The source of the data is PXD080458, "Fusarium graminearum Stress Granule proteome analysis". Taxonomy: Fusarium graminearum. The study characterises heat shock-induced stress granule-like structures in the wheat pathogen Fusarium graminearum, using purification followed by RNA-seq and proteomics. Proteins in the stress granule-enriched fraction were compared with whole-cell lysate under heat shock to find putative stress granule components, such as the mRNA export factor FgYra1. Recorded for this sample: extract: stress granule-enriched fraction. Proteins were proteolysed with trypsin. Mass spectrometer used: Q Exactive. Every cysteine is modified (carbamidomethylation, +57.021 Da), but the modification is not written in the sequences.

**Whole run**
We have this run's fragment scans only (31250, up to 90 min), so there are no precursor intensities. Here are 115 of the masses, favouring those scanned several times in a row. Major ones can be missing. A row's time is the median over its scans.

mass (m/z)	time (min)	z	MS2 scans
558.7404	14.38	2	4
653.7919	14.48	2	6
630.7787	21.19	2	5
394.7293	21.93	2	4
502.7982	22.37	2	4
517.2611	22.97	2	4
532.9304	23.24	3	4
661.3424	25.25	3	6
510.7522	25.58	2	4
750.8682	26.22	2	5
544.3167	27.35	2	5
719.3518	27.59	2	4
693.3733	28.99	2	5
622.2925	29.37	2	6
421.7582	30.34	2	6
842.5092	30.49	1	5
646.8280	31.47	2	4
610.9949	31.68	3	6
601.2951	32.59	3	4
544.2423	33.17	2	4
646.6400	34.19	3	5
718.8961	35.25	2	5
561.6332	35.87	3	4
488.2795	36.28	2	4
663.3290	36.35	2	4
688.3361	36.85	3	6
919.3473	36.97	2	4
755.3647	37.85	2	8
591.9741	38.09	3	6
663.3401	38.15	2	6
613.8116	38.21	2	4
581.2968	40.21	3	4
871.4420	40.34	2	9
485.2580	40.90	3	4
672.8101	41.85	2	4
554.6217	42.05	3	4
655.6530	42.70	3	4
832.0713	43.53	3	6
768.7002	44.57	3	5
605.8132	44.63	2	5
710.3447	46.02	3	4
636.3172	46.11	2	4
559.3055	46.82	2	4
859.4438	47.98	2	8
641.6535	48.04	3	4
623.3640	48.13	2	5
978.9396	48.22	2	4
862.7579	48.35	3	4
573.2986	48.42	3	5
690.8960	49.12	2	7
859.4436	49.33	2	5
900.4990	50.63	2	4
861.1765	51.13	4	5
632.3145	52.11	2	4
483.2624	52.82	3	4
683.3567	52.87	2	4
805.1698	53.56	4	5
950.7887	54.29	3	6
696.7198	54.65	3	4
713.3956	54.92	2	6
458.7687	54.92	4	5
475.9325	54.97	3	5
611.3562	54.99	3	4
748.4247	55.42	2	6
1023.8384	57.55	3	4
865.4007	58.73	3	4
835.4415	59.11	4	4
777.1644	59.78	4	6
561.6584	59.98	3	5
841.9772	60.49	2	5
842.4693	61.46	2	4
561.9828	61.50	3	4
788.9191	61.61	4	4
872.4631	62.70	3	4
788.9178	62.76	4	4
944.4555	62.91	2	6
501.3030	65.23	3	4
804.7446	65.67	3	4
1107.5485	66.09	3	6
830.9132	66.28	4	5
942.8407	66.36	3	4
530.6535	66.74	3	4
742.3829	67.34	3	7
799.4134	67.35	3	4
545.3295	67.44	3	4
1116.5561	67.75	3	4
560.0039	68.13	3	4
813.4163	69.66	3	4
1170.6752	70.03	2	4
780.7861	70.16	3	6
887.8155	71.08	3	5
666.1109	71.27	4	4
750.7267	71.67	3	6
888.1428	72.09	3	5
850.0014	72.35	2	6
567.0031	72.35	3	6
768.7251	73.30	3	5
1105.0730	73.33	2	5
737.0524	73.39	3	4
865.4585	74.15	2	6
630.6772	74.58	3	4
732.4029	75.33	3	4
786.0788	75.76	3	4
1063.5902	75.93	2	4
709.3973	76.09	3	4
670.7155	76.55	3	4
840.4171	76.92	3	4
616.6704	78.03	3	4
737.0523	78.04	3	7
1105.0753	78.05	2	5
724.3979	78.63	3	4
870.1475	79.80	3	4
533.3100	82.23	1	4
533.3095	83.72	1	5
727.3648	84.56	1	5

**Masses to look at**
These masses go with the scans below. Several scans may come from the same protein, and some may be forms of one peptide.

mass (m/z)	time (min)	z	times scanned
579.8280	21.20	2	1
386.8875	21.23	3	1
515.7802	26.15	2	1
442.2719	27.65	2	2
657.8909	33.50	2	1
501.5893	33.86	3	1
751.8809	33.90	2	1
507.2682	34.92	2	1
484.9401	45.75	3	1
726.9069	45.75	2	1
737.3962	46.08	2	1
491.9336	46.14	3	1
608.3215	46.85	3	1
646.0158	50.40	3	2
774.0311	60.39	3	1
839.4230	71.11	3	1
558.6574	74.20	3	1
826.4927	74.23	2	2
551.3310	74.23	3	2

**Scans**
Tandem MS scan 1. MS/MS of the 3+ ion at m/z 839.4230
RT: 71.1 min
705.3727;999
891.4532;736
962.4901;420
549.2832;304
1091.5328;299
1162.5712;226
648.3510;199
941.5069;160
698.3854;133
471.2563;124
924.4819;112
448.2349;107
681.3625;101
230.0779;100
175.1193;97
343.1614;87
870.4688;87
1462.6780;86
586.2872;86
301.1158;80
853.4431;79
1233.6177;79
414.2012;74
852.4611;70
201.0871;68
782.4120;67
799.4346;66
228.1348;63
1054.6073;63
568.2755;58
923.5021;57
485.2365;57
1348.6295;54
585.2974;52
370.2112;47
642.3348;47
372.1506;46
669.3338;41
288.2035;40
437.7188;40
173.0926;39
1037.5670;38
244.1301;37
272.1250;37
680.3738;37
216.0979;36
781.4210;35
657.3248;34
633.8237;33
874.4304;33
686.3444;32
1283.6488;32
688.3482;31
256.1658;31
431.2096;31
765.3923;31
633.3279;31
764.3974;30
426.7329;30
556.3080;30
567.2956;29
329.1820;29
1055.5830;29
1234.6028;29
Proposed peptide: AALNTNITAAINDAAEAWGVTCLR [firm]
Source protein: Band 7 domain-containing protein (FUG_LOCUS89535, A0A2H3H408, Gibberella zeae)
Peaks accounted for: {"175.1193": "y1", "288.2035": "y2", "448.2349": "y3", "549.2832": "y4", "648.3510": "y5", "705.3727": "y6", "891.4532": "y7", "962.4901": "y8", "1091.5328": "y9", "1162.5712": "y10", "1233.6177": "y11", "1348.6295": "y12", "1462.6780": "y13", "256.1658": "b3", "370.2112": "b4", "471.2563": "b5", "585.2974": "b6", "698.3854": "b7", "799.4346": "b8", "870.4688": "b9", "941.5069": "b10", "431.2096": "y3-NH3", "688.3482": "y6-NH3", "874.4304": "y7-NH3", "437.7188": "y7-NH3 2+", "567.2956": "b6-H2O", "568.2755": "b6-NH3", "680.3738": "b7-H2O", "681.3625": "b7-NH3", "781.4210": "b8-H2O", "782.4120": "b8-NH3", "852.4611": "b9-H2O", "853.4431": "b9-NH3", "923.5021": "b10-H2O", "924.4819": "b10-NH3", "1037.5670": "b11-NH3", "173.0926": "int TA", "201.0871": "int AE", "216.0979": "int NT", "228.1348": "int LN", "230.0779": "int ND", "244.1301": "int TAA", "272.1250": "int AAE", "301.1158": "int NDA", "329.1820": "int LNT", "343.1614": "int IND", "372.1506": "int NDAA", "414.2012": "int AIND"}

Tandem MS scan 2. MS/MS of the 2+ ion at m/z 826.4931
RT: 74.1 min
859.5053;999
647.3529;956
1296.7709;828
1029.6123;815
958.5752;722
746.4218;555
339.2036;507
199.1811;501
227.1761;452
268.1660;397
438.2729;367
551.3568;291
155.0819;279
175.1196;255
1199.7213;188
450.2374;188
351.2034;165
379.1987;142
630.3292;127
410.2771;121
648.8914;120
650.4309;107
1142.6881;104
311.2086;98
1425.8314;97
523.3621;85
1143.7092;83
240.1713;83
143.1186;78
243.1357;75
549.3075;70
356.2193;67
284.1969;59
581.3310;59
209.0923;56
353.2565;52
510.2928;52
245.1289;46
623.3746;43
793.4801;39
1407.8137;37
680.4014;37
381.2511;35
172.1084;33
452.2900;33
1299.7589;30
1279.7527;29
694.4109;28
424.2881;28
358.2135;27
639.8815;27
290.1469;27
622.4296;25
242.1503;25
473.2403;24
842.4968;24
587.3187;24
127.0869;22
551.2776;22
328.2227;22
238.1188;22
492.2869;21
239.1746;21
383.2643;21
Proposed peptide: ILEPGLAVLVPFIDR [firm]
Source protein: Band 7 domain-containing protein (FUG_LOCUS89535, A0A2H3H408, Gibberella zeae)
Peaks accounted for: {"175.1196": "y1", "290.1469": "y2", "647.3529": "y5", "746.4218": "y6", "859.5053": "y7", "958.5752": "y8", "1029.6123": "y9", "1142.6881": "y10", "1199.7213": "y11", "1296.7709": "y12", "648.8914": "y12 2+", "227.1761": "b2", "356.2193": "b3", "510.2928": "b5", "623.3746": "b6", "694.4109": "b7", "793.4801": "b8", "630.3292": "y5-NH3", "1279.7527": "y12-NH3", "639.8815": "y12-H2O 2+", "1407.8137": "y13-H2O", "492.2869": "b5-H2O", "199.1811": "a2", "328.2227": "a3", "127.0869": "int PG-CO", "155.0819": "int PG", "242.1503": "int GLA", "243.1357": "int LE", "245.1289": "int PF", "268.1660": "int PGL", "284.1969": "int LAV", "339.2036": "int PGLA", "358.2135": "int PFI", "383.2643": "int AVLV", "438.2729": "int PGLAV", "473.2403": "int PFID", "551.3568": "int PGLAVL"}

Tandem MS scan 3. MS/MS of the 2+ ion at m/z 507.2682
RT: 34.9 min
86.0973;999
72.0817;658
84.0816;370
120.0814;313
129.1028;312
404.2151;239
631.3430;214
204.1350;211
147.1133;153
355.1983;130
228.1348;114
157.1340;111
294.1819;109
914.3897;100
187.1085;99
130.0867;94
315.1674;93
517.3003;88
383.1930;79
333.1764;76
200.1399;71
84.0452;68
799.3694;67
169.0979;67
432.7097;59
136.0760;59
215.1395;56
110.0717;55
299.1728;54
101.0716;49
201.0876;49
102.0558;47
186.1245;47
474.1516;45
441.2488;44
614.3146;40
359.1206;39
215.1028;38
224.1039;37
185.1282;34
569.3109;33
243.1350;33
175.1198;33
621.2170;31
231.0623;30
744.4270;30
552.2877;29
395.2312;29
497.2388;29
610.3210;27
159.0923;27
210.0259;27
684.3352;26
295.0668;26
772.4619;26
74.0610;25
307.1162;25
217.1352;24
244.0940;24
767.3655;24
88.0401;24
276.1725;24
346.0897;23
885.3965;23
Proposed peptide: [Gln->pyro-Glu]-QSAINIAEGK [firm]
Source protein: Band 7 domain-containing protein (FUG_LOCUS89535, A0A2H3H408, Gibberella zeae)
Peaks accounted for: {"147.1133": "y1", "204.1350": "y2", "333.1764": "y3", "404.2151": "y4", "517.3003": "y5", "631.3430": "y6", "744.4270": "y7", "383.1930": "b4", "497.2388": "b5", "610.3210": "b6", "129.1028": "y1-H2O", "130.0867": "y1-NH3", "186.1245": "y2-H2O", "187.1085": "y2-NH3", "315.1674": "y3-H2O", "614.3146": "y6-NH3", "84.0452": "a1", "355.1983": "a4", "157.1340": "int AI-CO", "185.1282": "int AI", "200.1399": "int IN-CO", "201.0876": "int AE", "228.1348": "int IN", "299.1728": "int AIN", "84.0816": "imm. K-NH3", "86.0973": "imm. L/I", "101.0716": "imm. Q", "102.0558": "imm. E"}
Probable co-eluting peptide: VDDDQFFK (2+), giving b2 215.1028, y2 294.1819, y3 441.2488, y4 569.3109, y5 684.3352, y6 799.3694, y7 914.3897

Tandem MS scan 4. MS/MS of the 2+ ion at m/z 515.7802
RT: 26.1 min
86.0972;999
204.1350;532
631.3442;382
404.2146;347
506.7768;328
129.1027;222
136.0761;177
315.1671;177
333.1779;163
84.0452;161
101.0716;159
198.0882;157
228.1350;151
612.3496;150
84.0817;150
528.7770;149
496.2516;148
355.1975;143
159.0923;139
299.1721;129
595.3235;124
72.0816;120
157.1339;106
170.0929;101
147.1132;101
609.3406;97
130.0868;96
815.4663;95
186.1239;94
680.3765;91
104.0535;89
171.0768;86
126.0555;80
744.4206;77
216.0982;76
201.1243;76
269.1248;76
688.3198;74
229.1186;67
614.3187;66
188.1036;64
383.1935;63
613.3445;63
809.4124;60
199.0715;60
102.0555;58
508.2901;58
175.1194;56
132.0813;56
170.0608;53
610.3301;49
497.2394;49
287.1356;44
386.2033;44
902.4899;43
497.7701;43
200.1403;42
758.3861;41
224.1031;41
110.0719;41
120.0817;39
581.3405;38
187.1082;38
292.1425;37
Compared with scan 3, this peptide measures about 17.02 Da heavier. The peaks in common include scan 3's y1, y2, y3, y4, y6 and y7.
Proposed peptide: QSAINIAEGK [firm]
Source protein: Band 7 domain-containing protein (FUG_LOCUS89535, A0A2H3H408, Gibberella zeae)
Peaks accounted for: {"147.1132": "y1", "204.1350": "y2", "333.1779": "y3", "404.2146": "y4", "631.3442": "y6", "744.4206": "y7", "815.4663": "y8", "902.4899": "y9", "216.0982": "b2", "287.1356": "b3", "129.1027": "y1-H2O", "130.0868": "y1-NH3", "186.1239": "y2-H2O", "187.1082": "y2-NH3", "315.1671": "y3-H2O", "386.2033": "y4-H2O", "614.3187": "y6-NH3", "198.0882": "b2-H2O", "199.0715": "b2-NH3", "269.1248": "b3-H2O", "383.1935": "b4-NH3", "496.2516": "b5-H2O", "497.2394": "b5-NH3", "609.3406": "b6-H2O", "680.3765": "b7-H2O", "809.4124": "b8-H2O", "101.0716": "a1", "188.1036": "a2", "506.7768": "p-H2O 2+", "200.1403": "int IN-CO", "228.1350": "int IN", "299.1721": "int AIN", "84.0452": "imm. E-H2O", "84.0817": "imm. K-NH3", "86.0972": "imm. L/I", "102.0555": "imm. E"}

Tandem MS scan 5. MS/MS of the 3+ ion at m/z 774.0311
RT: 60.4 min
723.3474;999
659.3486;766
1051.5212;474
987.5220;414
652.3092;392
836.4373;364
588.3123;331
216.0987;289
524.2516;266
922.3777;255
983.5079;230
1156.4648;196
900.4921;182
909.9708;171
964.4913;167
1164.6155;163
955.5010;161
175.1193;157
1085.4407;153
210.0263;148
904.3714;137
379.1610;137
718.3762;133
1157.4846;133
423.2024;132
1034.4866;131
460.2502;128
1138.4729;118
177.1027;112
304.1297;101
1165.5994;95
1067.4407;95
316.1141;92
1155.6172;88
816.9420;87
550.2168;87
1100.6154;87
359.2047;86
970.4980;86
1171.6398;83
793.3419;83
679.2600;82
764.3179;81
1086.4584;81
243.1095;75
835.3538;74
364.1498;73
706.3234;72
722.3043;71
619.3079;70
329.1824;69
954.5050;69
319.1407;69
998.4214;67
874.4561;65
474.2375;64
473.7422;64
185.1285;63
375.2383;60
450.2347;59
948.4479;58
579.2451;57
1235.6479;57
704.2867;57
Proposed peptide: ASYGVEDAEYAISQLAQTTM[Oxidation]R [firm]
Source protein: Band 7 domain-containing protein (FUG_LOCUS89535, A0A2H3H408, Gibberella zeae)
Peaks accounted for: {"175.1193": "y1", "423.2024": "y3", "524.2516": "y4", "652.3092": "y5", "723.3474": "y6", "836.4373": "y7", "964.4913": "y8", "1051.5212": "y9", "1164.6155": "y10", "1235.6479": "y11", "379.1610": "b4", "722.3043": "b7", "793.3419": "b8", "922.3777": "b9", "1085.4407": "b10", "1156.4648": "b11", "359.2047": "y3-CH4SO", "460.2502": "y4-CH4SO", "588.3123": "y5-CH4SO", "659.3486": "y6-CH4SO", "706.3234": "y6-NH3", "900.4921": "y8-CH4SO", "473.7422": "y8-H2O 2+", "474.2375": "y8-NH3 2+", "987.5220": "y9-CH4SO", "1034.4866": "y9-NH3", "1100.6154": "y10-CH4SO", "1171.6398": "y11-CH4SO", "304.1297": "b3-H2O", "704.2867": "b7-H2O", "904.3714": "b9-H2O", "1067.4407": "b10-H2O", "1138.4729": "b11-H2O", "185.1285": "int AI", "216.0987": "int SQ", "316.1141": "int EDA", "329.1824": "int ISQ", "364.1498": "int AEY"}

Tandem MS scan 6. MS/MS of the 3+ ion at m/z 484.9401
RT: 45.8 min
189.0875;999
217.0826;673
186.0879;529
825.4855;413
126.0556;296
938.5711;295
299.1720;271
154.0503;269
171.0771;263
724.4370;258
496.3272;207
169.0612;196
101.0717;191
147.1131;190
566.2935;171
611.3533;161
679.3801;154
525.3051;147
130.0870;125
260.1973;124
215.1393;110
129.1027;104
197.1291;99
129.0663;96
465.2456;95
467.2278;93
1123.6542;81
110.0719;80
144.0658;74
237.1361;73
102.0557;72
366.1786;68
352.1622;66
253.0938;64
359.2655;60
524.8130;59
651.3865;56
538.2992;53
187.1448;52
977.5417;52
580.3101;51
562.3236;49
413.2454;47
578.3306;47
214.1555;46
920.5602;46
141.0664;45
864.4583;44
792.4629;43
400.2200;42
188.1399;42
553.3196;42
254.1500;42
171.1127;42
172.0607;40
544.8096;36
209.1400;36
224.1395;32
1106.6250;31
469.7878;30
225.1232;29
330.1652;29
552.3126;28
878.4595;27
Proposed peptide: SEIGQLTLDHVLK [firm]
Source protein: Band 7 domain-containing protein (FUG_LOCUS89535, A0A2H3H408, Gibberella zeae)
Peaks accounted for: {"147.1131": "y1", "260.1973": "y2", "359.2655": "y3", "496.3272": "y4", "611.3533": "y5", "724.4370": "y6", "825.4855": "y7", "413.2454": "y7 2+", "938.5711": "y8", "469.7878": "y8 2+", "1123.6542": "y10", "562.3236": "y10 2+", "217.0826": "b2", "330.1652": "b3", "129.1027": "y1-H2O", "130.0870": "y1-NH3", "920.5602": "y8-H2O", "524.8130": "y9-H2O 2+", "525.3051": "y9-NH3 2+", "1106.6250": "y10-NH3", "553.3196": "y10-H2O 2+", "189.0875": "a2", "171.1127": "int IG", "186.0879": "int GQ", "187.1448": "int LT-CO", "197.1291": "int LT-H2O", "209.1400": "int HV-CO", "215.1393": "int LT", "237.1361": "int HV", "253.0938": "int DH", "299.1720": "int IGQ", "352.1622": "int DHV", "366.1786": "int LDH", "400.2200": "int GQLT", "465.2456": "int LDHV", "467.2278": "int TLDH", "101.0717": "imm. Q", "102.0557": "imm. E", "110.0719": "imm. H"}

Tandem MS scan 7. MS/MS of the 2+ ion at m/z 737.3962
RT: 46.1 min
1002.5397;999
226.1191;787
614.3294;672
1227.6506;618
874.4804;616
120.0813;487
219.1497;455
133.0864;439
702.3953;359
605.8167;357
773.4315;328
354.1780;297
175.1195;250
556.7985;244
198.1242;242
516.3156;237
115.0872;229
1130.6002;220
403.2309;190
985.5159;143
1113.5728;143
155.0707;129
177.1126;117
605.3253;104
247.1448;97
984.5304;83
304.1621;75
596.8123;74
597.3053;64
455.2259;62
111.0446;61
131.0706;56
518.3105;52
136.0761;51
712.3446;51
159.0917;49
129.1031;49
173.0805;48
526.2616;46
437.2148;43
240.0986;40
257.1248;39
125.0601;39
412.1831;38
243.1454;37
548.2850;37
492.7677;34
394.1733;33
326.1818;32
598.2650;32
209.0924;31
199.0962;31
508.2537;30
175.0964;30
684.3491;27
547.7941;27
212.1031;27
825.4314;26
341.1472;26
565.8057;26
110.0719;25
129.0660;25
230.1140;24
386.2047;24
Proposed peptide: FVPQQTAWIVER [firm]
Source protein: Band 7 domain-containing protein (FUG_LOCUS89535, A0A2H3H408, Gibberella zeae)
Peaks accounted for: {"175.1195": "y1", "304.1621": "y2", "403.2309": "y3", "516.3156": "y4", "702.3953": "y5", "773.4315": "y6", "874.4804": "y7", "1002.5397": "y8", "1130.6002": "y9", "565.8057": "y9 2+", "1227.6506": "y10", "614.3294": "y10 2+", "247.1448": "b2", "386.2047": "y3-NH3", "984.5304": "y8-H2O", "985.5159": "y8-NH3", "492.7677": "y8-H2O 2+", "1113.5728": "y9-NH3", "556.7985": "y9-H2O 2+", "605.3253": "y10-H2O 2+", "605.8167": "y10-NH3 2+", "455.2259": "b4-NH3", "219.1497": "a2", "198.1242": "int PQ-CO", "212.1031": "int QT-H2O", "226.1191": "int PQ", "230.1140": "int QT", "257.1248": "int QQ", "354.1780": "int PQQ", "526.2616": "int PQQTA", "712.3446": "int PQQTAW", "120.0813": "imm. F", "159.0917": "imm. W"}

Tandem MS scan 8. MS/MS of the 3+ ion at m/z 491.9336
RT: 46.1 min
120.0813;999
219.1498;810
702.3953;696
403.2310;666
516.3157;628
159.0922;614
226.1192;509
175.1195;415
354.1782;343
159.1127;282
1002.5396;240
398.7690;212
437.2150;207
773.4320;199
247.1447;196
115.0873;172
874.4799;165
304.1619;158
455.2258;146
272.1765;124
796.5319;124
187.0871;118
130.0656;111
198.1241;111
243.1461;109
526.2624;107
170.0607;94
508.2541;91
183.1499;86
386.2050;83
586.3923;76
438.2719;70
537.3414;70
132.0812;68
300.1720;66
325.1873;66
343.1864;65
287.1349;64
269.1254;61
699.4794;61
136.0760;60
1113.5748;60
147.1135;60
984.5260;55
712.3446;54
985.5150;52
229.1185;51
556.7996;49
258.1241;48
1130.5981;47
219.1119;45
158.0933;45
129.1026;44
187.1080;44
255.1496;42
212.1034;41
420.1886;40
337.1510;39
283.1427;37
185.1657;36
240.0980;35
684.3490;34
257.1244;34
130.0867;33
The same neutral mass as scan 7, at another charge and at about the same time. The peaks in common include scan 7's y2, y3, y4, y5, y6, y7, y8 and y9.
Proposed peptide: FVPQQTAWIVER [firm]
Source protein: Band 7 domain-containing protein (FUG_LOCUS89535, A0A2H3H408, Gibberella zeae)
Peaks accounted for: {"175.1195": "y1", "304.1619": "y2", "403.2310": "y3", "516.3157": "y4", "702.3953": "y5", "773.4320": "y6", "874.4799": "y7", "1002.5396": "y8", "1130.5981": "y9", "247.1447": "b2", "158.0933": "y1-NH3", "287.1349": "y2-NH3", "386.2050": "y3-NH3", "343.1864": "y5-NH3 2+", "984.5260": "y8-H2O", "985.5150": "y8-NH3", "1113.5748": "y9-NH3", "556.7996": "y9-H2O 2+", "455.2258": "b4-NH3", "219.1498": "a2", "198.1241": "int PQ-CO", "226.1192": "int PQ", "229.1185": "int VE", "257.1244": "int QQ", "258.1241": "int AW", "272.1765": "int WI-CO", "300.1720": "int WI", "325.1873": "int VPQ", "354.1782": "int PQQ", "526.2624": "int PQQTA", "712.3446": "int PQQTAW", "120.0813": "imm. F", "159.0922": "imm. W"}

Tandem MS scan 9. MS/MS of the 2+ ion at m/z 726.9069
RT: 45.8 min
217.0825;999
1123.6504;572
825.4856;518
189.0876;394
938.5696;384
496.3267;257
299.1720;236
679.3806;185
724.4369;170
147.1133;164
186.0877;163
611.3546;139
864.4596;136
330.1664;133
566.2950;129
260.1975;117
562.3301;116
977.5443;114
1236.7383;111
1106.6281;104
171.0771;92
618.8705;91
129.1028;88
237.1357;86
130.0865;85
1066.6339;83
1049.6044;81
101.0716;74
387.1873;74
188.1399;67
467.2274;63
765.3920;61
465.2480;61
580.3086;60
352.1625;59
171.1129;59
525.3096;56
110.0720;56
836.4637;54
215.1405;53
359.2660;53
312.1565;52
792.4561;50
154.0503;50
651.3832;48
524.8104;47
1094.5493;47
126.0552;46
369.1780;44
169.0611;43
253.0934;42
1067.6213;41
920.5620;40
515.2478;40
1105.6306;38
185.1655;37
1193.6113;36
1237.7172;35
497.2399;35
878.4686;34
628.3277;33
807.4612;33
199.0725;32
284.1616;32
Same neutral mass as scan 6, in a different charge state and at about the same time. The peaks in common include scan 6's y3, y4, y5, y6, y7, y8, y10 and y10 2+.
Proposed peptide: SEIGQLTLDHVLK [firm]
Source protein: Band 7 domain-containing protein (FUG_LOCUS89535, A0A2H3H408, Gibberella zeae)
Peaks accounted for: {"147.1133": "y1", "260.1975": "y2", "359.2660": "y3", "496.3267": "y4", "611.3546": "y5", "724.4369": "y6", "825.4856": "y7", "938.5696": "y8", "1066.6339": "y9", "1123.6504": "y10", "562.3301": "y10 2+", "1236.7383": "y11", "618.8705": "y11 2+", "217.0825": "b2", "330.1664": "b3", "387.1873": "b4", "515.2478": "b5", "628.3277": "b6", "1094.5493": "b10", "1193.6113": "b11", "129.1028": "y1-H2O", "130.0865": "y1-NH3", "920.5620": "y8-H2O", "1049.6044": "y9-NH3", "524.8104": "y9-H2O 2+", "525.3096": "y9-NH3 2+", "1105.6306": "y10-H2O", "1106.6281": "y10-NH3", "199.0725": "b2-H2O", "312.1565": "b3-H2O", "369.1780": "b4-H2O", "497.2399": "b5-H2O", "189.0876": "a2", "171.1129": "int IG", "186.0877": "int GQ", "215.1405": "int LT", "237.1357": "int HV", "253.0934": "int DH", "299.1720": "int IGQ", "352.1625": "int DHV", "465.2480": "int LDHV", "467.2274": "int TLDH", "101.0716": "imm. Q", "110.0720": "imm. H"}

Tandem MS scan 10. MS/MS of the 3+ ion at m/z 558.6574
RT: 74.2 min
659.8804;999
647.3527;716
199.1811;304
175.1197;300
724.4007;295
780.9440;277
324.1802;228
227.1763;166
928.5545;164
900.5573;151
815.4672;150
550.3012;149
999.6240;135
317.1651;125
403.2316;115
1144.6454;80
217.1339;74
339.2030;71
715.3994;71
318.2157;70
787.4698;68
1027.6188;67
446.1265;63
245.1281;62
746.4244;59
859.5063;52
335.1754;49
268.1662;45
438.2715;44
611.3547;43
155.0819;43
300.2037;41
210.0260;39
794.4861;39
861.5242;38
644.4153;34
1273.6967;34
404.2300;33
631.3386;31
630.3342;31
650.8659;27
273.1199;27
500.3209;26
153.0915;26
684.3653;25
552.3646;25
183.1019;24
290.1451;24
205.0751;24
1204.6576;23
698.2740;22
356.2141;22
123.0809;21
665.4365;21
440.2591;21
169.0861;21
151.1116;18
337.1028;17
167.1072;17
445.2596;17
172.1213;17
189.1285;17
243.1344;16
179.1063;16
Proposed peptide: unknown

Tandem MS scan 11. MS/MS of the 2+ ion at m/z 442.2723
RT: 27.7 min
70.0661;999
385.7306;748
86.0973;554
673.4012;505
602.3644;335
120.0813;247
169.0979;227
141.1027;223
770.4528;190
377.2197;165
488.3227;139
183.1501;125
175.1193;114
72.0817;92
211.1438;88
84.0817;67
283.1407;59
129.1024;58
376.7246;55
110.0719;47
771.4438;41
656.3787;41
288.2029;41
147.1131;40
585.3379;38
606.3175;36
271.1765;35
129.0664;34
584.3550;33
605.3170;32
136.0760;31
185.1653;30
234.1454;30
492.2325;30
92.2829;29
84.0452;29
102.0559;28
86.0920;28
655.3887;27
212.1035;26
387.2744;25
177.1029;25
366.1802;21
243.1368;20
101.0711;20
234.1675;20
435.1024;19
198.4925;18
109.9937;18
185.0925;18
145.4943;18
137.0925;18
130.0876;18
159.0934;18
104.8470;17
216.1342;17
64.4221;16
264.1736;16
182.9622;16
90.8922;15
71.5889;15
Proposed peptide: LPANTVIR [firm]
Source protein: Band 7 domain-containing protein (FUG_LOCUS89535, A0A2H3H408, Gibberella zeae)
Peaks accounted for: {"175.1193": "y1", "288.2029": "y2", "387.2744": "y3", "488.3227": "y4", "602.3644": "y5", "673.4012": "y6", "770.4528": "y7", "385.7306": "y7 2+", "211.1438": "b2", "271.1765": "y2-NH3", "584.3550": "y5-H2O", "585.3379": "y5-NH3", "655.3887": "y6-H2O", "656.3787": "y6-NH3", "376.7246": "y7-H2O 2+", "377.2197": "y7-NH3 2+", "264.1736": "b3-H2O", "183.1501": "a2", "141.1027": "int PA-CO", "169.0979": "int PA", "283.1407": "int PAN", "70.0661": "imm. P", "72.0817": "imm. V", "86.0973": "imm. L/I"}

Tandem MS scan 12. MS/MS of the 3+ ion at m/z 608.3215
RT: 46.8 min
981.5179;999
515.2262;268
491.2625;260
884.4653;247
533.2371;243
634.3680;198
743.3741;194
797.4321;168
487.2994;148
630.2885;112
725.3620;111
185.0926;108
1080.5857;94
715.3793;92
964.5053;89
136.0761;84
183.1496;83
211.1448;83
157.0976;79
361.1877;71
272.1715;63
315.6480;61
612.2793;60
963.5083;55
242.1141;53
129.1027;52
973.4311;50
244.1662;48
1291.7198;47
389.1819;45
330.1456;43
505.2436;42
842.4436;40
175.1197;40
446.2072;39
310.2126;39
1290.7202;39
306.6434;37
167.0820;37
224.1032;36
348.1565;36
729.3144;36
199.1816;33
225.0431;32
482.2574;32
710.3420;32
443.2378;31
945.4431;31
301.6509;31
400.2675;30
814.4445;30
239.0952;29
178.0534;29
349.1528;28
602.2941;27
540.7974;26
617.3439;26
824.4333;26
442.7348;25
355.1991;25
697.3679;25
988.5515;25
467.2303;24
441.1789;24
Proposed peptide: PSGFGSPIVPSYFSKPR [firm]
Source protein: Band 7 domain-containing protein (FUG_LOCUS89535, A0A2H3H408, Gibberella zeae)
Peaks accounted for: {"175.1197": "y1", "272.1715": "y2", "400.2675": "y3", "487.2994": "y4", "634.3680": "y5", "797.4321": "y6", "884.4653": "y7", "442.7348": "y7 2+", "981.5179": "y8", "491.2625": "y8 2+", "1080.5857": "y9", "540.7974": "y9 2+", "1290.7202": "y11", "185.0926": "b2", "242.1141": "b3", "389.1819": "b4", "446.2072": "b5", "533.2371": "b6", "630.2885": "b7", "743.3741": "b8", "842.4436": "b9", "617.3439": "y5-NH3", "963.5083": "y8-H2O", "482.2574": "y8-H2O 2+", "167.0820": "b2-H2O", "224.1032": "b3-H2O", "515.2262": "b6-H2O", "612.2793": "b7-H2O", "725.3620": "b8-H2O", "824.4333": "b9-H2O", "157.0976": "a2", "361.1877": "a4", "505.2436": "a6", "602.2941": "a7", "715.3793": "a8", "814.4445": "a9", "183.1496": "int PI-CO", "211.1448": "int PI", "310.2126": "int PIV", "330.1456": "int PSY-H2O", "348.1565": "int PSY", "349.1528": "int SGFG", "355.1991": "int GSPI", "136.0761": "imm. Y", "1291.7198": "y11 13C"}

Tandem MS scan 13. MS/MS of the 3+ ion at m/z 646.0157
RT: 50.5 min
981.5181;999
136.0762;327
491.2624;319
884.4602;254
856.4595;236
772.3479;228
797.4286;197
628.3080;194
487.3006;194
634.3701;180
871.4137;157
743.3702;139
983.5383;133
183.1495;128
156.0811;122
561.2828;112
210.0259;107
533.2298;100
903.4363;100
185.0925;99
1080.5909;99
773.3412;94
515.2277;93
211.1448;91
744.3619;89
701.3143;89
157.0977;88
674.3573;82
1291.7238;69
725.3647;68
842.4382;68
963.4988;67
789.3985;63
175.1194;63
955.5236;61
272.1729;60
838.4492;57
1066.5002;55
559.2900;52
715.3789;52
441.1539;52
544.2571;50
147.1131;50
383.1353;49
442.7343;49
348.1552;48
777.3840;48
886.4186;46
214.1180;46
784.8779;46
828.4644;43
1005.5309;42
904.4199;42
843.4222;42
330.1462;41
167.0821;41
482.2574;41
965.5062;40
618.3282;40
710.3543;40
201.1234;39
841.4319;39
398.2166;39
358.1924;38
Compared with scan 12, the neutral mass is about 113.08 Da heavier. The peaks in common include scan 12's y4, y5, y6, y7, y7 2+, y8, y8 2+ and y9. Moved by the same mass: scan 12's b5 to 559.2900 (b6 here), b7 to 743.3702 (b8 here), b8 to 856.4595 (b9 here), b9 to 955.5236 (b10 here).
Proposed peptide: IPSGFGSPIVPSYFSKPR [firm]
Source protein: Band 7 domain-containing protein (FUG_LOCUS89535, A0A2H3H408, Gibberella zeae)
Peaks accounted for: {"175.1194": "y1", "272.1729": "y2", "487.3006": "y4", "634.3701": "y5", "797.4286": "y6", "884.4602": "y7", "442.7343": "y7 2+", "981.5181": "y8", "491.2624": "y8 2+", "1080.5909": "y9", "211.1448": "b2", "559.2900": "b6", "743.3702": "b8", "856.4595": "b9", "955.5236": "b10", "963.4988": "y8-H2O", "482.2574": "y8-H2O 2+", "628.3080": "b7-H2O", "725.3647": "b8-H2O", "838.4492": "b9-H2O", "183.1495": "a2", "715.3789": "a8", "828.4644": "a9", "157.0977": "int PS-CO", "167.0821": "int PS-H2O", "185.0925": "int PS", "330.1462": "int PSY-H2O", "348.1552": "int PSY", "710.3543": "int PSYFSK", "136.0762": "imm. Y"}

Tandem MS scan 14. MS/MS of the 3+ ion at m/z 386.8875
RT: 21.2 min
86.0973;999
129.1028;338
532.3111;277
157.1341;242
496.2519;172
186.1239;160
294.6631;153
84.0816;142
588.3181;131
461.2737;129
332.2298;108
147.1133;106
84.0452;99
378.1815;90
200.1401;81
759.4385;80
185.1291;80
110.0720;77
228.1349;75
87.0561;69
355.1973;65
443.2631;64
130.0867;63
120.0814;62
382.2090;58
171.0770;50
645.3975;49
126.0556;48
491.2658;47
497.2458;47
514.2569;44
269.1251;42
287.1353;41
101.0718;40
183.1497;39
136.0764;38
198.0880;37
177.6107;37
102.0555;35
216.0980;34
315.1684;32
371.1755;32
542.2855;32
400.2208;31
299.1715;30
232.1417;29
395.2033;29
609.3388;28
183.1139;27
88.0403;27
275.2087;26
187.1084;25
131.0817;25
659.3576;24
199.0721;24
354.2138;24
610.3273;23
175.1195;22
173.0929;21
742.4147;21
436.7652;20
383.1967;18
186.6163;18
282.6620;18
Against scan 4, the neutral mass is about 128.09 Da heavier. Recurring here: that scan's b2, b3 and y1. Moved by the same mass: that scan's y2 to 332.2298 (y3 here), y3 to 461.2737 (y4 here), y4 to 532.3111 (y5 here), y6 to 759.4385 (y7 here).
Proposed peptide: QSAINIAEGKK [firm]
Source protein: Band 7 domain-containing protein (FUG_LOCUS89535, A0A2H3H408, Gibberella zeae)
Peaks accounted for: {"147.1133": "y1", "275.2087": "y2", "332.2298": "y3", "461.2737": "y4", "532.3111": "y5", "645.3975": "y6", "759.4385": "y7", "436.7652": "y8 2+", "216.0980": "b2", "287.1353": "b3", "400.2208": "b4", "129.1028": "y1-H2O", "130.0867": "y1-NH3", "443.2631": "y4-H2O", "742.4147": "y7-NH3", "198.0880": "b2-H2O", "199.0721": "b2-NH3", "269.1251": "b3-H2O", "382.2090": "b4-H2O", "383.1967": "b4-NH3", "496.2519": "b5-H2O", "609.3388": "b6-H2O", "610.3273": "b6-NH3", "101.0718": "a1", "157.1341": "int AI-CO", "185.1291": "int AI", "186.1239": "int GK", "200.1401": "int IN-CO", "228.1349": "int IN", "299.1715": "int AIN", "315.1684": "int EGK", "84.0452": "imm. E-H2O", "84.0816": "imm. K-NH3", "86.0973": "imm. L/I", "87.0561": "imm. N", "102.0555": "imm. E"}

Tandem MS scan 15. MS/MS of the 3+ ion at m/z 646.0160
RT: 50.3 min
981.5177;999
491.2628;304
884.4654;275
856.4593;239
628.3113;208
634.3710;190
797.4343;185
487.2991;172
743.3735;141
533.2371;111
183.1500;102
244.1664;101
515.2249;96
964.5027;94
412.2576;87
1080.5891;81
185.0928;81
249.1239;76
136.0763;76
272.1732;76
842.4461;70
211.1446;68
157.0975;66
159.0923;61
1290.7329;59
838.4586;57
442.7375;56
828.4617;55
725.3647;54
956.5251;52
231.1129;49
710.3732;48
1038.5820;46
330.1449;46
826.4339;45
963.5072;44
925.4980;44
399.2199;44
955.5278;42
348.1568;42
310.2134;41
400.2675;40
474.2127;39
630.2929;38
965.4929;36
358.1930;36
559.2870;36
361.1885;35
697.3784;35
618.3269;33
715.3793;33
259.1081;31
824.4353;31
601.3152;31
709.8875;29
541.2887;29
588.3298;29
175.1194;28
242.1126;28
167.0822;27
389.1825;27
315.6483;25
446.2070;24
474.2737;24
Same precursor as scan 13 and at about the same time. The peaks in common include that scan's y4, y5, y6, y7, y7 2+, y8, y8 2+ and y9.
Proposed peptide: IPSGFGSPIVPSYFSKPR [firm]
Source protein: Band 7 domain-containing protein (FUG_LOCUS89535, A0A2H3H408, Gibberella zeae)
Peaks accounted for: {"175.1194": "y1", "272.1732": "y2", "400.2675": "y3", "487.2991": "y4", "634.3710": "y5", "797.4343": "y6", "399.2199": "y6 2+", "884.4654": "y7", "442.7375": "y7 2+", "981.5177": "y8", "491.2628": "y8 2+", "1080.5891": "y9", "1290.7329": "y11", "211.1446": "b2", "559.2870": "b6", "743.3735": "b8", "856.4593": "b9", "955.5278": "b10", "963.5072": "y8-H2O", "588.3298": "y10-H2O 2+", "628.3113": "b7-H2O", "725.3647": "b8-H2O", "183.1500": "a2", "715.3793": "a8", "828.4617": "a9", "157.0975": "int PS-CO", "167.0822": "int PS-H2O", "185.0928": "int PS", "242.1126": "int PSG", "310.2134": "int PIV", "330.1449": "int PSY-H2O", "348.1568": "int PSY", "389.1825": "int PSGF", "446.2070": "int PSGFG", "533.2371": "int PSGFGS", "136.0763": "imm. Y"}

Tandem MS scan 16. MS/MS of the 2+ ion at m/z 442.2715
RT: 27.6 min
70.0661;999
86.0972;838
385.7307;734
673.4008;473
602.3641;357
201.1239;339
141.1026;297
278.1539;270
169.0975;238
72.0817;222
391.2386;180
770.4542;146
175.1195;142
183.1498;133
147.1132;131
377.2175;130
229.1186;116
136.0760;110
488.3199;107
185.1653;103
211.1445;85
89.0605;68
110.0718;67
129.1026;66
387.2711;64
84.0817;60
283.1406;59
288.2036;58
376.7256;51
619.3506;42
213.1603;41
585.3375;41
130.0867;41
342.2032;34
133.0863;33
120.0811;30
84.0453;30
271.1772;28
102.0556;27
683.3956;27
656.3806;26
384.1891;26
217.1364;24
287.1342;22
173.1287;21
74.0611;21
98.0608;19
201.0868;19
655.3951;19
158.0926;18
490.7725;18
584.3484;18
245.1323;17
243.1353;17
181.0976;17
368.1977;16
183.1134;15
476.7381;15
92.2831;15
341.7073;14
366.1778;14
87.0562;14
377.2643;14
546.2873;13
The same precursor as scan 11 and at about the same time. Recurring here: that scan's y1, y2, y3, y4, y5, y6, y7 and y7 2+.
Proposed peptide: LPANTVIR [firm]
Source protein: Band 7 domain-containing protein (FUG_LOCUS89535, A0A2H3H408, Gibberella zeae)
Peaks accounted for: {"175.1195": "y1", "288.2036": "y2", "387.2711": "y3", "488.3199": "y4", "602.3641": "y5", "673.4008": "y6", "770.4542": "y7", "385.7307": "y7 2+", "211.1445": "b2", "158.0926": "y1-NH3", "271.1772": "y2-NH3", "584.3484": "y5-H2O", "585.3375": "y5-NH3", "655.3951": "y6-H2O", "656.3806": "y6-NH3", "376.7256": "y7-H2O 2+", "377.2175": "y7-NH3 2+", "183.1498": "a2", "141.1026": "int PA-CO", "169.0975": "int PA", "173.1287": "int TV-CO", "183.1134": "int TV-H2O", "185.1653": "int VI-CO", "201.1239": "int TV", "213.1603": "int VI", "283.1406": "int PAN", "287.1342": "int ANT", "384.1891": "int PANT", "70.0661": "imm. P", "72.0817": "imm. V", "74.0611": "imm. T", "86.0972": "imm. L/I", "87.0562": "imm. N"}

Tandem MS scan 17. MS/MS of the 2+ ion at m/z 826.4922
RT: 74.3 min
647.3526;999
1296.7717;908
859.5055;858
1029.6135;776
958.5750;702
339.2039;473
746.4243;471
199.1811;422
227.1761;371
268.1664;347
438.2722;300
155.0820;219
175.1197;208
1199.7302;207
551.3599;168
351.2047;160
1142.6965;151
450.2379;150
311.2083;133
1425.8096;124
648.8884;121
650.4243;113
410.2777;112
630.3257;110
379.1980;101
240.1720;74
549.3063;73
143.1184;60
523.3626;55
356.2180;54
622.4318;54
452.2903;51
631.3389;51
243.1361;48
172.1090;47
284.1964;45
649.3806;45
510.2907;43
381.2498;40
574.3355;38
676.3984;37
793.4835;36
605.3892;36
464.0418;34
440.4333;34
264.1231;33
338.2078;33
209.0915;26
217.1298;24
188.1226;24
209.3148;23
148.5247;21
Same precursor as scan 2 and at about the same time. Shared peaks include scan 2's y5, y6, y7, y8, y9, y10, y12 and y12 2+.
Proposed peptide: ILEPGLAVLVPFIDR [firm]
Source protein: Band 7 domain-containing protein (FUG_LOCUS89535, A0A2H3H408, Gibberella zeae)
Peaks accounted for: {"175.1197": "y1", "647.3526": "y5", "746.4243": "y6", "859.5055": "y7", "958.5750": "y8", "1029.6135": "y9", "1142.6965": "y10", "1296.7717": "y12", "648.8884": "y12 2+", "1425.8096": "y13", "227.1761": "b2", "356.2180": "b3", "510.2907": "b5", "793.4835": "b8", "630.3257": "y5-NH3", "338.2078": "b3-H2O", "676.3984": "b7-H2O", "199.1811": "a2", "155.0820": "int PG", "243.1361": "int LE", "268.1664": "int PGL", "284.1964": "int LAV", "339.2039": "int PGLA", "438.2722": "int PGLAV", "551.3599": "int PGLAVL"}

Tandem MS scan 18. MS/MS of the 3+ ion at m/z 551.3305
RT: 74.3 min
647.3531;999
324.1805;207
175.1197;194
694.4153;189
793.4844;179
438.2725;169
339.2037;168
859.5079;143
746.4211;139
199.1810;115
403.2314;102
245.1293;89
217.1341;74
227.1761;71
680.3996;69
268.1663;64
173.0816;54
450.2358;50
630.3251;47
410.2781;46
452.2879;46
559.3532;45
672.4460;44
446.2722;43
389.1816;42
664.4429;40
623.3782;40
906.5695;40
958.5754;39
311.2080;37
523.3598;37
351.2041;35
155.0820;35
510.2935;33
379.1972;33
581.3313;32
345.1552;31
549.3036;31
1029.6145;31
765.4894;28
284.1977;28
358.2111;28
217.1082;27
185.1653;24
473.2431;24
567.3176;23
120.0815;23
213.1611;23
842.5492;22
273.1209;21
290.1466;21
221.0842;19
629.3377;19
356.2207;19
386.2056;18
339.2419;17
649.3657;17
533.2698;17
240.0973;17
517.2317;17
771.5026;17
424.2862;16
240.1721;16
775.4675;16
Same neutral mass as scan 17, at another charge and at about the same time. The peaks in common include scan 17's b5, b8, y1, y5, y6, y7, y8 and y9.
Proposed peptide: ILEPGLAVLVPFIDR [firm]
Source protein: Band 7 domain-containing protein (FUG_LOCUS89535, A0A2H3H408, Gibberella zeae)
Peaks accounted for: {"175.1197": "y1", "290.1466": "y2", "403.2314": "y3", "647.3531": "y5", "324.1805": "y5 2+", "746.4211": "y6", "859.5079": "y7", "958.5754": "y8", "1029.6145": "y9", "227.1761": "b2", "356.2207": "b3", "510.2935": "b5", "623.3782": "b6", "694.4153": "b7", "793.4844": "b8", "906.5695": "b9", "273.1209": "y2-NH3", "386.2056": "y3-NH3", "533.2698": "y4-NH3", "629.3377": "y5-H2O", "630.3251": "y5-NH3", "775.4675": "b8-H2O", "199.1810": "a2", "765.4894": "a8", "155.0820": "int PG", "185.1653": "int VL-CO", "213.1611": "int VL", "217.1341": "int PF-CO", "245.1293": "int PF", "268.1663": "int PGL", "284.1977": "int LAV", "339.2037": "int PGLA", "358.2111": "int PFI", "438.2725": "int PGLAV", "473.2431": "int PFID", "120.0815": "imm. F"}

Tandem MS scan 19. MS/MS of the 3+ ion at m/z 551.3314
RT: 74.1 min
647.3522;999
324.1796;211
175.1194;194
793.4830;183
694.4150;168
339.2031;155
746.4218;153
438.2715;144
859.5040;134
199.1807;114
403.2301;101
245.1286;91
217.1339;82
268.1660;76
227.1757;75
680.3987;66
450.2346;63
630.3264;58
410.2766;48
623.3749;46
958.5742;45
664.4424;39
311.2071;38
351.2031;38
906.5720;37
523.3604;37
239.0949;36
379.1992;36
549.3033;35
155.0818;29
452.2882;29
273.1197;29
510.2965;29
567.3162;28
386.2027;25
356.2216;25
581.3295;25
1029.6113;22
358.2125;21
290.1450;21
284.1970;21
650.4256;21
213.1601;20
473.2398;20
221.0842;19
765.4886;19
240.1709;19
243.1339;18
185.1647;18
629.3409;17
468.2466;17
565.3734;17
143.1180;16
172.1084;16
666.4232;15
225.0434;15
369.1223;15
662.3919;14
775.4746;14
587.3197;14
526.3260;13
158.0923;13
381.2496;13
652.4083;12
The same neutral mass as scan 2, at another charge and at about the same time. Shared peaks include that scan's b8, y1, y2, y5, y6, y7, y8 and y9.
Proposed peptide: ILEPGLAVLVPFIDR [firm]
Source protein: Band 7 domain-containing protein (FUG_LOCUS89535, A0A2H3H408, Gibberella zeae)
Peaks accounted for: {"175.1194": "y1", "290.1450": "y2", "403.2301": "y3", "647.3522": "y5", "324.1796": "y5 2+", "746.4218": "y6", "859.5040": "y7", "958.5742": "y8", "1029.6113": "y9", "227.1757": "b2", "356.2216": "b3", "510.2965": "b5", "623.3749": "b6", "694.4150": "b7", "793.4830": "b8", "906.5720": "b9", "158.0923": "y1-NH3", "273.1197": "y2-NH3", "386.2027": "y3-NH3", "629.3409": "y5-H2O", "630.3264": "y5-NH3", "775.4746": "b8-H2O", "199.1807": "a2", "666.4232": "a7", "765.4886": "a8", "155.0818": "int PG", "185.1647": "int VL-CO", "213.1601": "int VL", "217.1339": "int PF-CO", "243.1339": "int LE", "245.1286": "int PF", "268.1660": "int PGL", "284.1970": "int LAV", "339.2031": "int PGLA", "358.2125": "int PFI", "438.2715": "int PGLAV", "473.2398": "int PFID"}

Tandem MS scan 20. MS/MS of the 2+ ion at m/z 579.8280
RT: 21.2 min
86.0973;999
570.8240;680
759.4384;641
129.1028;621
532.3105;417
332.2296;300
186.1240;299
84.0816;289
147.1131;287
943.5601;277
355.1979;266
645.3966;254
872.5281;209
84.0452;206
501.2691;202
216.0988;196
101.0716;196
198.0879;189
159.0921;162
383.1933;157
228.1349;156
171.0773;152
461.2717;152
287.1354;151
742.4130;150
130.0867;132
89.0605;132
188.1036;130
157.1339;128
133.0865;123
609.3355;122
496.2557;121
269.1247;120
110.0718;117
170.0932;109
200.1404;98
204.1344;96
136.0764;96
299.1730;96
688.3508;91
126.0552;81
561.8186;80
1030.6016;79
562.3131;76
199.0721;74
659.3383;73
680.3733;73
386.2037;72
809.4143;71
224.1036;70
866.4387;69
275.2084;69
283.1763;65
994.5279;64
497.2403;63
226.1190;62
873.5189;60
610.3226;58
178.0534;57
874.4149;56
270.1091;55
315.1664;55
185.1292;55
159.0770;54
Same neutral mass as scan 14, at another charge and at about the same time. Shared peaks include that scan's b3, y1, y2, y3, y4, y5, y6 and y7.
Proposed peptide: QSAINIAEGKK [firm]
Source protein: Band 7 domain-containing protein (FUG_LOCUS89535, A0A2H3H408, Gibberella zeae)
Peaks accounted for: {"147.1131": "y1", "275.2084": "y2", "332.2296": "y3", "461.2717": "y4", "532.3105": "y5", "645.3966": "y6", "759.4384": "y7", "872.5281": "y8", "943.5601": "y9", "1030.6016": "y10", "216.0988": "b2", "287.1354": "b3", "129.1028": "y1-H2O", "130.0867": "y1-NH3", "742.4130": "y7-NH3", "198.0879": "b2-H2O", "199.0721": "b2-NH3", "269.1247": "b3-H2O", "270.1091": "b3-NH3", "383.1933": "b4-NH3", "496.2557": "b5-H2O", "497.2403": "b5-NH3", "609.3355": "b6-H2O", "610.3226": "b6-NH3", "680.3733": "b7-H2O", "809.4143": "b8-H2O", "866.4387": "b9-H2O", "994.5279": "b10-H2O", "101.0716": "a1", "188.1036": "a2", "570.8240": "p-H2O 2+", "157.1339": "int AI-CO", "159.0770": "int SA", "185.1292": "int AI", "186.1240": "int GK", "200.1404": "int IN-CO", "228.1349": "int IN", "299.1730": "int AIN", "315.1664": "int EGK", "386.2037": "int SAIN", "84.0452": "imm. E-H2O", "84.0816": "imm. K-NH3", "86.0973": "imm. L/I"}

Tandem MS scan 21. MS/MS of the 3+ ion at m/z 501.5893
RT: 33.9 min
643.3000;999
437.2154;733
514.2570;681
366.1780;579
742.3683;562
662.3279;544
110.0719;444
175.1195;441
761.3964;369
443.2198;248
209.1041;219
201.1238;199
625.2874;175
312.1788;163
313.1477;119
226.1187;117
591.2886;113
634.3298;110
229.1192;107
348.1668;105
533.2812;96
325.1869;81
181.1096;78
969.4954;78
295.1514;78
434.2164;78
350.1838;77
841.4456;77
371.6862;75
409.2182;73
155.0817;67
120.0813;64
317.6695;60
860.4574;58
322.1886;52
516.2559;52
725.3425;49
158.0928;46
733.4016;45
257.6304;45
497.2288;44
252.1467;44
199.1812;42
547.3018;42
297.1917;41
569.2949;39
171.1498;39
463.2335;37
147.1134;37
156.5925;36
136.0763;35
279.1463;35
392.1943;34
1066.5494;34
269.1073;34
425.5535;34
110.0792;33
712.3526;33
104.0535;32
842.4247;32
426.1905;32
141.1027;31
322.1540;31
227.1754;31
Proposed peptide: DIHAPGAVVEAMHR [firm]
Source protein: Band 7 domain-containing protein (FUG_LOCUS89535, A0A2H3H408, Gibberella zeae)
Peaks accounted for: {"175.1195": "y1", "312.1788": "y2", "156.5925": "y2 2+", "443.2198": "y3", "514.2570": "y4", "257.6304": "y4 2+", "643.3000": "y5", "322.1540": "y5 2+", "742.3683": "y6", "371.6862": "y6 2+", "841.4456": "y7", "969.4954": "y9", "1066.5494": "y10", "569.2949": "y11 2+", "425.5535": "y12 3+", "229.1192": "b2", "366.1780": "b3", "437.2154": "b4", "591.2886": "b6", "662.3279": "b7", "761.3964": "b8", "860.4574": "b9", "158.0928": "y1-NH3", "295.1514": "y2-NH3", "426.1905": "y3-NH3", "497.2288": "y4-NH3", "625.2874": "y5-H2O", "313.1477": "y5-H2O 2+", "725.3425": "y6-NH3", "348.1668": "b3-H2O", "516.2559": "b5-H2O", "201.1238": "a2", "409.2182": "a4", "634.3298": "a7", "733.4016": "a8", "155.0817": "int PG", "181.1096": "int HA-CO", "209.1041": "int HA", "226.1187": "int APG", "269.1073": "int MH", "322.1886": "int IHA", "325.1869": "int PGAV", "104.0535": "imm. M", "110.0719": "imm. H"}

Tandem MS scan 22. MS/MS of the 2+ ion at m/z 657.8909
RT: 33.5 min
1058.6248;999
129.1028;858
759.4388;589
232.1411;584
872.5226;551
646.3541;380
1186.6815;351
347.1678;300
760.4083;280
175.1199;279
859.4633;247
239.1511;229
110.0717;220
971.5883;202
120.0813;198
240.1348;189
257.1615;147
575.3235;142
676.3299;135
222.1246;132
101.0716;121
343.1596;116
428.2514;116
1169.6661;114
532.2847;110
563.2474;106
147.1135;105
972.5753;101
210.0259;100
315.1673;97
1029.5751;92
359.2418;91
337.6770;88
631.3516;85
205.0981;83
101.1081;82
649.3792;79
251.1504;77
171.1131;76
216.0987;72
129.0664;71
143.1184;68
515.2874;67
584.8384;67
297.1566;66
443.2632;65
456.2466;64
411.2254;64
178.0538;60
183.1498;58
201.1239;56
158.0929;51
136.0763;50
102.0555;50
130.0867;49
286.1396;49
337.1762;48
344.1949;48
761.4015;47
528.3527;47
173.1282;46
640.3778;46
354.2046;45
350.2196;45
Proposed peptide: KQSVILASEALR [firm]
Source protein: Band 7 domain-containing protein (FUG_LOCUS89535, A0A2H3H408, Gibberella zeae)
Peaks accounted for: {"175.1199": "y1", "359.2418": "y3", "646.3541": "y6", "759.4388": "y7", "872.5226": "y8", "971.5883": "y9", "1058.6248": "y10", "1186.6815": "y11", "257.1615": "b2", "344.1949": "b3", "443.2632": "b4", "158.0929": "y1-NH3", "315.1673": "y6-NH3 2+", "428.2514": "y8-NH3 2+", "1169.6661": "y11-NH3", "584.8384": "y11-H2O 2+", "239.1511": "b2-H2O", "240.1348": "b2-NH3", "101.1081": "a1", "649.3792": "p-NH3 2+", "216.0987": "int QS", "101.0716": "imm. Q", "102.0555": "imm. E"}

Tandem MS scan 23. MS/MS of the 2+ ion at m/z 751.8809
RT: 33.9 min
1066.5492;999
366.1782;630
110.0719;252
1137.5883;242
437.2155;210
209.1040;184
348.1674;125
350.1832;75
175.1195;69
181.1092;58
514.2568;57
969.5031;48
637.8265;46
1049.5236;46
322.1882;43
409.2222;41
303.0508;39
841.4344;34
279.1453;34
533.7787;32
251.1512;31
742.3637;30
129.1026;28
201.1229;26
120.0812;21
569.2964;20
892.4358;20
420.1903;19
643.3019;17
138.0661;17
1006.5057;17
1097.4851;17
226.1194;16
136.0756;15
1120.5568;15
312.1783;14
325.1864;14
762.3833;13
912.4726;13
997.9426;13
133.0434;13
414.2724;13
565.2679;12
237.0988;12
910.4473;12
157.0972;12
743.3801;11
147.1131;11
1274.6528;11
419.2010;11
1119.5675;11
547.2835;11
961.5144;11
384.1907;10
The same neutral mass as scan 21, in a different charge state and at about the same time. Shared peaks include that scan's y2, y4, y5, y6, y7, y9, y10 and y11 2+.
Proposed peptide: DIHAPGAVVEAMHR [firm]
Source protein: Band 7 domain-containing protein (FUG_LOCUS89535, A0A2H3H408, Gibberella zeae)
Peaks accounted for: {"175.1195": "y1", "312.1783": "y2", "514.2568": "y4", "643.3019": "y5", "742.3637": "y6", "841.4344": "y7", "912.4726": "y8", "969.5031": "y9", "1066.5492": "y10", "533.7787": "y10 2+", "1137.5883": "y11", "569.2964": "y11 2+", "1274.6528": "y12", "637.8265": "y12 2+", "366.1782": "b3", "437.2155": "b4", "1049.5236": "y10-NH3", "1119.5675": "y11-H2O", "1120.5568": "y11-NH3", "348.1674": "b3-H2O", "419.2010": "b4-H2O", "201.1229": "a2", "409.2222": "a4", "181.1092": "int HA-CO", "209.1040": "int HA", "226.1194": "int APG", "251.1512": "int IH", "322.1882": "int IHA", "325.1864": "int PGAV", "110.0719": "imm. H"}

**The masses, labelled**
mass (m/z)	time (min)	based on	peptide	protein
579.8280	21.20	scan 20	QSAINIAEGKK	Band 7 domain-containing protein (A0A2H3H408)
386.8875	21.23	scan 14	QSAINIAEGKK	Band 7 domain-containing protein (A0A2H3H408)
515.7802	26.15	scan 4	QSAINIAEGK	Band 7 domain-containing protein (A0A2H3H408)
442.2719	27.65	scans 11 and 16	LPANTVIR	Band 7 domain-containing protein (A0A2H3H408)
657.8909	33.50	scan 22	KQSVILASEALR	Band 7 domain-containing protein (A0A2H3H408)
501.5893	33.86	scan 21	DIHAPGAVVEAMHR	Band 7 domain-containing protein (A0A2H3H408)
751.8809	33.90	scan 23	DIHAPGAVVEAMHR	Band 7 domain-containing protein (A0A2H3H408)
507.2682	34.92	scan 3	[Gln->pyro-Glu]-QSAINIAEGK	Band 7 domain-containing protein (A0A2H3H408)
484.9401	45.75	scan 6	SEIGQLTLDHVLK	Band 7 domain-containing protein (A0A2H3H408)
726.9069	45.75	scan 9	SEIGQLTLDHVLK	Band 7 domain-containing protein (A0A2H3H408)
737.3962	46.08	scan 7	FVPQQTAWIVER	Band 7 domain-containing protein (A0A2H3H408)
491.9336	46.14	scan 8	FVPQQTAWIVER	Band 7 domain-containing protein (A0A2H3H408)
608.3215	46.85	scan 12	PSGFGSPIVPSYFSKPR	Band 7 domain-containing protein (A0A2H3H408)
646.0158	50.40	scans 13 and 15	IPSGFGSPIVPSYFSKPR	Band 7 domain-containing protein (A0A2H3H408)
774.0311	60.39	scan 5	ASYGVEDAEYAISQLAQTTM[Oxidation]R	Band 7 domain-containing protein (A0A2H3H408)
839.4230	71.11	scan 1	AALNTNITAAINDAAEAWGVTCLR	Band 7 domain-containing protein (A0A2H3H408)
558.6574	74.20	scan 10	unknown	-
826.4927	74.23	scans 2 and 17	ILEPGLAVLVPFIDR	Band 7 domain-containing protein (A0A2H3H408)
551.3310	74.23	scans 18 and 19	ILEPGLAVLVPFIDR	Band 7 domain-containing protein (A0A2H3H408)

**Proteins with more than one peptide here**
- Scans 1, 2, 3, 4, 5, 6, 7, 8, 9, 11, 12, 13, 14, 15, 16, 17, 18, 19, 20, 21, 22 and 23: 12 peptides of Band 7 domain-containing protein (FUG_LOCUS89535, A0A2H3H408, Gibberella zeae). These scans cover residues 46-83, 90-104, 147-180, 183-206, 211-224 and 244-265 of its 400 residues.